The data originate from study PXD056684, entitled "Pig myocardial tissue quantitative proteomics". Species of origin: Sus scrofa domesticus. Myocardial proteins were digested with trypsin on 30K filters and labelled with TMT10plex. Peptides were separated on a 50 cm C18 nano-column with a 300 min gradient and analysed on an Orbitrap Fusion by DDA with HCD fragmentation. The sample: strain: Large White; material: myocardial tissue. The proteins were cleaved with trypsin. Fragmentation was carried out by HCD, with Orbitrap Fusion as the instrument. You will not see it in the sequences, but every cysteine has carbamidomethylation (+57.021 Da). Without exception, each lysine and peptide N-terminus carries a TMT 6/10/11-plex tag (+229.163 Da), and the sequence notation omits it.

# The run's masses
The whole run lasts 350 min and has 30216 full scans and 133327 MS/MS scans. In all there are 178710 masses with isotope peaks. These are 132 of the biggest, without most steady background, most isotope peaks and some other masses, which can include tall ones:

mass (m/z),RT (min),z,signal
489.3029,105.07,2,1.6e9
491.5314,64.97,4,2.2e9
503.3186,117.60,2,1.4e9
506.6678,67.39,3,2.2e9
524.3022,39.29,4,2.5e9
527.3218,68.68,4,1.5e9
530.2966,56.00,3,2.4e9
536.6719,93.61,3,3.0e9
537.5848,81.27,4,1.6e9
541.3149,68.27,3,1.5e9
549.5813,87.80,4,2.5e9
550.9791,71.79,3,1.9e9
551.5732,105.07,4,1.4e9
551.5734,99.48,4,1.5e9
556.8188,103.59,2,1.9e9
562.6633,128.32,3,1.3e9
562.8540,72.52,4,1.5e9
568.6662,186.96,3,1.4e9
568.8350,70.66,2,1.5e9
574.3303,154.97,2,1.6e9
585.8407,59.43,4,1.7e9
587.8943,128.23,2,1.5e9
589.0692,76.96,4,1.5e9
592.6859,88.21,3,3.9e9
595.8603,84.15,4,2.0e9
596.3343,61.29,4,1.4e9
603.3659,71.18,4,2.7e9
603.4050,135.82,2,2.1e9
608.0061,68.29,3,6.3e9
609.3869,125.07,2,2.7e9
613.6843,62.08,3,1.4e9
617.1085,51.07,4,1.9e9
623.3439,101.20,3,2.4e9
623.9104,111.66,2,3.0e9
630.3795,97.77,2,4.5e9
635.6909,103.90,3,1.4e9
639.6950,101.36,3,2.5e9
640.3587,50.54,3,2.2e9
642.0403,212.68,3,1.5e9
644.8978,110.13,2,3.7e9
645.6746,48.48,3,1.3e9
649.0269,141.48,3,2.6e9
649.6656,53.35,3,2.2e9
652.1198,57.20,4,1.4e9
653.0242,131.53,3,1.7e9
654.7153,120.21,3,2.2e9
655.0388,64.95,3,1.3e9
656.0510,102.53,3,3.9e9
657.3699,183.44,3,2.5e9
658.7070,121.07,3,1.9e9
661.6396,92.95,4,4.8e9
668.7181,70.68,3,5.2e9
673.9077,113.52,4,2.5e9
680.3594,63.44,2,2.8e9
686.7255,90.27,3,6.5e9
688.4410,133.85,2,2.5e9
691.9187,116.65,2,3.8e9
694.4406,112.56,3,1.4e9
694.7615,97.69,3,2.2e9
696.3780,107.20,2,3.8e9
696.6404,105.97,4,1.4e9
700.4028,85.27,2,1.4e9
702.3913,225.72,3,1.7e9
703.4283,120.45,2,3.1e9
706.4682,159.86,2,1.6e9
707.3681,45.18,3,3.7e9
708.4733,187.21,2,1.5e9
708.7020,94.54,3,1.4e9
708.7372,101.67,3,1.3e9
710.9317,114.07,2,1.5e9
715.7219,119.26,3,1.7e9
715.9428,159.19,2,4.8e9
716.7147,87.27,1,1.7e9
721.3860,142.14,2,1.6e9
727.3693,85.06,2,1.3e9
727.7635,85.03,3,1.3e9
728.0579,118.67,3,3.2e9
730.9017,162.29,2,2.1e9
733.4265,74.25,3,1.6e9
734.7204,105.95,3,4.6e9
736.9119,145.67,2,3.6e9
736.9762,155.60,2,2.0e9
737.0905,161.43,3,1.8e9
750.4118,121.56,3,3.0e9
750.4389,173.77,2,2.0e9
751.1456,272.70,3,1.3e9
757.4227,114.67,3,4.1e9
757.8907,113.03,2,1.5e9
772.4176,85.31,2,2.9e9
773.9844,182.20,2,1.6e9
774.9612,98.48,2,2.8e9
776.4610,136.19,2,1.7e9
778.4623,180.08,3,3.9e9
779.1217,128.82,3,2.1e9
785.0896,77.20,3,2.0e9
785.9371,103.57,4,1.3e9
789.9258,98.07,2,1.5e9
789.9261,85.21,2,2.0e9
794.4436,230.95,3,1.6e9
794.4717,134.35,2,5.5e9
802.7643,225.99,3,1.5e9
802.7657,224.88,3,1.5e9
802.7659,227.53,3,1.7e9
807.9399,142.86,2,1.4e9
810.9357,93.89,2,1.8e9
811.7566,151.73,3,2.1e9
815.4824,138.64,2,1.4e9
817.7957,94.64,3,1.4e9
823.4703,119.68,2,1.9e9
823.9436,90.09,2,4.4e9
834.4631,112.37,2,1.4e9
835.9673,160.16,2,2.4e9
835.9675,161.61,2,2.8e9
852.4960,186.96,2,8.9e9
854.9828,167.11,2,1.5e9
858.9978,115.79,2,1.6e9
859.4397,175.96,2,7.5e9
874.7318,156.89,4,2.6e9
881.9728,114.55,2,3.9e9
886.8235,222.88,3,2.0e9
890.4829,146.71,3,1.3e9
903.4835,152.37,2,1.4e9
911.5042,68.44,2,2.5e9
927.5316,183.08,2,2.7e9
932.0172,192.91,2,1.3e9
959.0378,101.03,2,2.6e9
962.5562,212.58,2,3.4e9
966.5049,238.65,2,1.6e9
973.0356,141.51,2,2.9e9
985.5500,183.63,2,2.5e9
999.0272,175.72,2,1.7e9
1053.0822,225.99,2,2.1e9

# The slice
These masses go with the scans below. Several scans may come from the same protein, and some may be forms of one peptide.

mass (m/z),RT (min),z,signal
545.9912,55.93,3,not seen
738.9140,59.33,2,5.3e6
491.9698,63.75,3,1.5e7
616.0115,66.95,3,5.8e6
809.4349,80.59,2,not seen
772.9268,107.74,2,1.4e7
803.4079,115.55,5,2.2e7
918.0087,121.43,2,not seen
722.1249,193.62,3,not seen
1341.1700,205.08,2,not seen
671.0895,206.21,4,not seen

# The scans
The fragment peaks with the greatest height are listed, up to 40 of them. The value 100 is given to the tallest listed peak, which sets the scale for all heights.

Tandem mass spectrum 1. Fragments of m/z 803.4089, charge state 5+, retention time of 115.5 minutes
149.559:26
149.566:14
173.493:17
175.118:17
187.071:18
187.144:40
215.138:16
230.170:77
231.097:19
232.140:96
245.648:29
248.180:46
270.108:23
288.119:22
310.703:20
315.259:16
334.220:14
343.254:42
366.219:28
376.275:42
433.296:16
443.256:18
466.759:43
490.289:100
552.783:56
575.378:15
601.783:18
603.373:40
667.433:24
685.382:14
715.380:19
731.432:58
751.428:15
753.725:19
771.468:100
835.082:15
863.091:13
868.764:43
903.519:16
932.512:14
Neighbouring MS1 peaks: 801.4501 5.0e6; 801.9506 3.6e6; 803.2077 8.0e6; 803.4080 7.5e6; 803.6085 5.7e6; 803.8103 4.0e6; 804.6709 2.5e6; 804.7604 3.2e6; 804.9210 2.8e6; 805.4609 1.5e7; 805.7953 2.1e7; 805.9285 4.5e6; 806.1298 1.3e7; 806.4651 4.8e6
Interpretation: none found

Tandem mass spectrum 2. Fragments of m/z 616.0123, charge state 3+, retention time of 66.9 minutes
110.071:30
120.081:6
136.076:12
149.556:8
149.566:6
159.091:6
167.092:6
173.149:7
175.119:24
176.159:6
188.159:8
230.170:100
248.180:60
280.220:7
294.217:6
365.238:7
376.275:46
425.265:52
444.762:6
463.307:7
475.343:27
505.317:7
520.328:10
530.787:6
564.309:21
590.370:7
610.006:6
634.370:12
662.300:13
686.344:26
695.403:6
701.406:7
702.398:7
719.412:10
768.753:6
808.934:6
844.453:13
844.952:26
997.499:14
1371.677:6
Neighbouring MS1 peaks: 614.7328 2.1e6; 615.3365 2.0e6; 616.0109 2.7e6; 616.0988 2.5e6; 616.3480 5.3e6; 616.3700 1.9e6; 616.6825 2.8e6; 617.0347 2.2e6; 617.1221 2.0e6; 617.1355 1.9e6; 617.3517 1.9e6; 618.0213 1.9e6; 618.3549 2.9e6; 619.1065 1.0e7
Interpretation: KFDYDEDVK [99%]
From: Ubiquitin carboxyl-terminal hydrolase 5 (USP5, A0A8D0WW96)
Peak assignments:
  376.28 y1
  475.34 y2
  590.37 y3
  719.41 y4
  997.50 y6
  294.22 b1²⁺
  425.27 b3²⁺
  564.31 b5²⁺
  1371.68 b7
  686.34 b7²⁺
  701.41 y4-H2O
  610.01 p-H2O³⁺
  120.08 imm(F)
  136.08 imm(Y)
  230.17 whole tag

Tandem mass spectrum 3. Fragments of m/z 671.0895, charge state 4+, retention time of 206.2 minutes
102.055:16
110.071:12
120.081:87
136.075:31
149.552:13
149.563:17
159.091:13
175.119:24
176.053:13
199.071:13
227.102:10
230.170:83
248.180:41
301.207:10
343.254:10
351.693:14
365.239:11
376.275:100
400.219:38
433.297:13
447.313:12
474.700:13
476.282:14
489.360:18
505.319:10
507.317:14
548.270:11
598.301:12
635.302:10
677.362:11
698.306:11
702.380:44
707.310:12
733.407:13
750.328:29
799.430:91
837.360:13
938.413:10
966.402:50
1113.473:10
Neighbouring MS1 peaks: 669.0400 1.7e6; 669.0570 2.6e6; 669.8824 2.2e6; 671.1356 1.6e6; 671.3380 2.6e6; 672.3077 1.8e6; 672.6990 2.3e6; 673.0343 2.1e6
Interpretation: ASCSDSEFTQALTAALPPESLTR [99%]
From: MICOS complex subunit MIC60 (A0A8D1CJT5)
Peak assignments:
  175.12 y1
  476.28 y4
  702.38 y6
  351.69 y6²⁺
  799.43 y7
  400.22 y7²⁺
  301.21 b1
  548.27 b3
  635.30 b4
  750.33 b5
  837.36 b6
  966.40 b7
  1113.47 b8
  938.41 a7
  227.10 int. PE
  102.06 imm(E)
  120.08 imm(F)
  230.17 whole tag

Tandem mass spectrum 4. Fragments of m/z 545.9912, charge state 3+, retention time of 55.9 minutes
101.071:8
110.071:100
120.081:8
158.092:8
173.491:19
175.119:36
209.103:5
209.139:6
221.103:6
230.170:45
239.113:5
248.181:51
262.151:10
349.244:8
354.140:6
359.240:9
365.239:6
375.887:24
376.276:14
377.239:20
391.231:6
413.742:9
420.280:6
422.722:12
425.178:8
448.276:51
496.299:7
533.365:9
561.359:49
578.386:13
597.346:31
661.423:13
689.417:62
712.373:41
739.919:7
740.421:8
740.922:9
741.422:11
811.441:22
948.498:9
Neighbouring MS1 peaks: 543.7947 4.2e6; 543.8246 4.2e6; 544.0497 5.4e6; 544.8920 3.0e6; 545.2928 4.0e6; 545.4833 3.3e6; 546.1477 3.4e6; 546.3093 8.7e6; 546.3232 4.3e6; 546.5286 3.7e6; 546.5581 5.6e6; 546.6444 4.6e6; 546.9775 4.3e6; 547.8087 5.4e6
Interpretation: FVNQLKGESR [90%]
From: MICOS complex subunit MIC60 (A0A8D1CJT5)
Peak assignments:
  175.12 y1
  262.15 y2
  377.24 b1
  158.09 y1-NH3
  349.24 a1
  101.07 imm(Q)
  120.08 imm(F)
  230.17 whole tag
Probably co-isolated: FALQHVDTHALR, 3+, precursor 546.31. Ions: y3 359.24, b2 448.28, y4 496.30, b3 561.36, y5 597.35, b4 689.42, y6 712.37, y7 811.44, y8 948.50

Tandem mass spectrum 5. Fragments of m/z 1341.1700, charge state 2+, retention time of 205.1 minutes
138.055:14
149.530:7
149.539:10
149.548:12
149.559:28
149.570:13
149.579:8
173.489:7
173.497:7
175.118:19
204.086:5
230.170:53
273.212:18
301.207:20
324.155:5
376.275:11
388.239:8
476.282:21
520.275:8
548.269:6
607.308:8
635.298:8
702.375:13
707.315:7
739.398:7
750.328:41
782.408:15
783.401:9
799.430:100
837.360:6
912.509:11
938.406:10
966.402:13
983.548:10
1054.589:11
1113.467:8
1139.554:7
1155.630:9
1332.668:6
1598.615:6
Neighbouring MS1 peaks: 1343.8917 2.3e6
The same neutral mass as scan 3, at another charge. The peaks in common include that scan's b5, b6, b7, b8, y1, y4, y6 and y7.
Interpretation: ASCSDSEFTQALTAALPPESLTR [99%]
From: MICOS complex subunit MIC60 (A0A8D1CJT5)
Peak assignments:
  175.12 y1
  476.28 y4
  702.38 y6
  799.43 y7
  912.51 y8
  983.55 y9
  1054.59 y10
  1155.63 y11
  301.21 b1
  388.24 b2
  548.27 b3
  635.30 b4
  750.33 b5
  837.36 b6
  966.40 b7
  1113.47 b8
  782.41 y7-NH3
  273.21 a1
  520.28 a3
  607.31 a4
  938.41 a7
  324.16 int. PPE
  230.17 whole tag

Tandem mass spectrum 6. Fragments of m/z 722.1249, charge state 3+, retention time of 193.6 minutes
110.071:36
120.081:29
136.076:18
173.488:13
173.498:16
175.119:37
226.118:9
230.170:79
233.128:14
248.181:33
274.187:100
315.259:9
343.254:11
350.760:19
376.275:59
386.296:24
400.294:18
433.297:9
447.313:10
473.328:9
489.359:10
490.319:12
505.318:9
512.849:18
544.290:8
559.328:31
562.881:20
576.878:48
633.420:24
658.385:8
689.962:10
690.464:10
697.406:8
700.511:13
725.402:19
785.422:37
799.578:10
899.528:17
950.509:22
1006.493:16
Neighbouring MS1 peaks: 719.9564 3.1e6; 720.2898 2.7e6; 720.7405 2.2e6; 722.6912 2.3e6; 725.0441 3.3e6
Interpretation: IKVPQQILQGLVDVR [99%]
From: Monoacylglycerol lipase ABHD6 (ABHD6, A0A8D0TUI7)
Peak assignments:
  175.12 y1
  274.19 y2
  658.39 y6
  899.53 y8
  343.25 b1
  700.51 b2
  350.76 b2²⁺
  799.58 b3
  400.29 b3²⁺
  512.85 b5²⁺
  576.88 b6²⁺
  633.42 b7²⁺
  689.96 b8²⁺
  315.26 a1
  230.17 whole tag
  690.46 b8²⁺ M+1

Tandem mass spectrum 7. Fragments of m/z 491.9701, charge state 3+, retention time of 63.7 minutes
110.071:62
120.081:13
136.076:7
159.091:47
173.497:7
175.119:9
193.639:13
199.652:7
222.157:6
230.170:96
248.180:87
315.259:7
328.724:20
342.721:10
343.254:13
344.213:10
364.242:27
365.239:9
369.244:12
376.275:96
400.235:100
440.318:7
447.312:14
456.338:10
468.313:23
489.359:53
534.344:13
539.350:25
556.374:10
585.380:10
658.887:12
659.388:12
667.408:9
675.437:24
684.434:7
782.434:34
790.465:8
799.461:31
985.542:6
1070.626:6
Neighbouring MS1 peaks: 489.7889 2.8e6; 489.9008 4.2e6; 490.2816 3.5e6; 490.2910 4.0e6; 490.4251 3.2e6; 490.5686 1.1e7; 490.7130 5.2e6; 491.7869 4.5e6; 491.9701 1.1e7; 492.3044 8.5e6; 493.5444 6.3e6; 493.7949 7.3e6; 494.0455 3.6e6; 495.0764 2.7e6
Interpretation: RVAQDWLK [99%]
From: MICOS complex subunit MIC60 (A0A8D1CJT5)
Peak assignments:
  376.28 y1
  489.36 y2
  675.44 y3
  790.47 y4
  193.64 b1²⁺
  556.37 b3
  684.43 b4
  342.72 b4²⁺
  799.46 b5
  400.24 b5²⁺
  985.54 b6
  1070.63 y7-H2O
  468.31 b2-NH3
  539.35 b3-NH3
  667.41 b4-NH3
  782.43 b5-NH3
  159.09 imm(W)
  230.17 whole tag

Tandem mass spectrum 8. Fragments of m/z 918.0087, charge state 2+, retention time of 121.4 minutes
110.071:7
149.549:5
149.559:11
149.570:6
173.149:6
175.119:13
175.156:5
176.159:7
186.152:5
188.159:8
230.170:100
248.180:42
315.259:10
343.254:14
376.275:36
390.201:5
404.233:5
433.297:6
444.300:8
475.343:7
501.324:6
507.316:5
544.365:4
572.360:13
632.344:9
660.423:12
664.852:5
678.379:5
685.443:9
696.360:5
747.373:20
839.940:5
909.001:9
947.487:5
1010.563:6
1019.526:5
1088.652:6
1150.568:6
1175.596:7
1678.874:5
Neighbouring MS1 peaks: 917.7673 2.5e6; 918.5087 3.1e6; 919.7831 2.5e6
Interpretation: SSLDDLSIDGQVK [99%]
From: Monoacylglycerol lipase ABHD6 (ABHD6, A0A8D0TUI7)
Peak assignments:
  376.28 y1
  475.34 y2
  660.42 y4
  1088.65 y8
  404.23 b2
  632.34 b4
  747.37 b5
  947.49 b7
  1175.60 b9
  909.00 p-H2O²⁺
  230.17 whole tag

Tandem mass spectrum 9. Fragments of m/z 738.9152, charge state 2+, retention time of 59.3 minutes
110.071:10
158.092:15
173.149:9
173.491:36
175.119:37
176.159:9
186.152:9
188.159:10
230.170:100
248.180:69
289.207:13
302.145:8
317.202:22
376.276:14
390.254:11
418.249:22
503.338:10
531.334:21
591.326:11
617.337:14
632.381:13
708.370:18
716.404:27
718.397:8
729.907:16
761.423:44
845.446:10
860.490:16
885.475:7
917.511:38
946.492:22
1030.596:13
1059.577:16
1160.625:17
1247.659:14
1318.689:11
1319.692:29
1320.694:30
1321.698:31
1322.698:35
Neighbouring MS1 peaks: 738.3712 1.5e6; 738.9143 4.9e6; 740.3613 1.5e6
Interpretation: STITEVGLQSGR [99%]
From: Cytochrome c oxidase assembly protein COX15 homolog (A0A8D1LB87)
Peak assignments:
  175.12 y1
  617.34 y6
  716.40 y7
  845.45 y8
  946.49 y9
  1059.58 y10
  1160.63 y11
  317.20 b1
  418.25 b2
  531.33 b3
  632.38 b4
  761.42 b5
  860.49 b6
  917.51 b7
  1030.60 b8
  158.09 y1-NH3
  302.15 y3-NH3
  289.21 a1
  390.25 a2
  503.34 a3
  729.91 p-H2O²⁺
  230.17 whole tag

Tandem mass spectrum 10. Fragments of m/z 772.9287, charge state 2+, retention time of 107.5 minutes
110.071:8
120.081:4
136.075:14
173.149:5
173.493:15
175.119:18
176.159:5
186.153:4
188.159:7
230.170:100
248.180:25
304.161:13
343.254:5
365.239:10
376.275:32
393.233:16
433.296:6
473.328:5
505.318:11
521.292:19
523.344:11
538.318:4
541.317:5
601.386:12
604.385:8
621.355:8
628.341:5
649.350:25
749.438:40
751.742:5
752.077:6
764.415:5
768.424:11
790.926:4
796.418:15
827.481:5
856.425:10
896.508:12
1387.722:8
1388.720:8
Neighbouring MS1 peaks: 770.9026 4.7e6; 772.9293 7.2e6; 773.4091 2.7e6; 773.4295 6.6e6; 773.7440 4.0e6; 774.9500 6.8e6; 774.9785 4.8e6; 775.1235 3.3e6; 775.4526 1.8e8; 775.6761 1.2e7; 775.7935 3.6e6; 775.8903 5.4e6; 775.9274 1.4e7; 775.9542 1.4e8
Interpretation: YQQFPEFK [99%]
From: Cytochrome c oxidase assembly protein COX15 homolog (A0A8D1LB87)
Peak assignments:
  376.28 y1
  523.34 y2
  749.44 y4
  896.51 y5
  393.23 b1
  521.29 b2
  649.35 b3
  796.42 b4
  365.24 a1
  621.36 a3
  768.42 a4
  764.42 p-NH3²⁺
  120.08 imm(F)
  136.08 imm(Y)
  230.17 whole tag

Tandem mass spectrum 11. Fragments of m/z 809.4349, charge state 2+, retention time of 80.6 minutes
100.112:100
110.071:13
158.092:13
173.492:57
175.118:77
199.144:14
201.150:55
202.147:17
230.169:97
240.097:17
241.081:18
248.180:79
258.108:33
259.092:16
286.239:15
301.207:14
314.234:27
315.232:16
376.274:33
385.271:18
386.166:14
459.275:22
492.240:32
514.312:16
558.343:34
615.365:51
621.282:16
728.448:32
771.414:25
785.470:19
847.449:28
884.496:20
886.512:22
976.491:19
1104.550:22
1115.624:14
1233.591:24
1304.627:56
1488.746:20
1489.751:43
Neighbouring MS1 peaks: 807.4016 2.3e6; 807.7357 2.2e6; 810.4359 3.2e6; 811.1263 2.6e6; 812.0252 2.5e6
Interpretation: ASAVGIGTTQVQQE [99%]
From: MICOS complex subunit MIC60 (A0A8D1CJT5)
Peak assignments:
  301.21 b1
  459.28 b3
  558.34 b4
  615.37 b5
  728.45 b6
  785.47 b7
  886.51 b8
  1115.62 b10
  258.11 y2-H2O
  259.09 y2-NH3
  386.17 y3-H2O
  230.17 whole tag

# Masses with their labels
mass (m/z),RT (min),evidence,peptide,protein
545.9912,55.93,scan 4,FVNQLKGESR,MICOS complex subunit MIC60 (A0A8D1CJT5)
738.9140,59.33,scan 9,STITEVGLQSGR,Cytochrome c oxidase assembly protein COX15 homolog (A0A8D1LB87)
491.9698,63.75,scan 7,RVAQDWLK,MICOS complex subunit MIC60 (A0A8D1CJT5)
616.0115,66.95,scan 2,KFDYDEDVK,USP5
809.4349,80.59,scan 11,ASAVGIGTTQVQQE,MICOS complex subunit MIC60 (A0A8D1CJT5)
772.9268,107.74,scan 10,YQQFPEFK,Cytochrome c oxidase assembly protein COX15 homolog (A0A8D1LB87)
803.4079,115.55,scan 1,unlabelled,-
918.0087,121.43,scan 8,SSLDDLSIDGQVK,ABHD6
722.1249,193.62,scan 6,IKVPQQILQGLVDVR,ABHD6
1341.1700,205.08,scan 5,ASCSDSEFTQALTAALPPESLTR,MICOS complex subunit MIC60 (A0A8D1CJT5)
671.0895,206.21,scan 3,ASCSDSEFTQALTAALPPESLTR,MICOS complex subunit MIC60 (A0A8D1CJT5)

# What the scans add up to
- Scans 3, 4, 5, 7 and 11: 4 peptides of MICOS complex subunit MIC60 (A0A8D1CJT5). These scans cover residues 584-606, 692-709 and 728-741 of its 741 residues.
- Scans 6 and 8: 2 peptides of Monoacylglycerol lipase ABHD6 (ABHD6, A0A8D0TUI7). These scans cover residues 219-231 and 327-341 of its 442 residues.
- Scans 9 and 10: 2 peptides of Cytochrome c oxidase assembly protein COX15 homolog (A0A8D1LB87). These scans cover residues 47-58 and 127-134 of its 413 residues.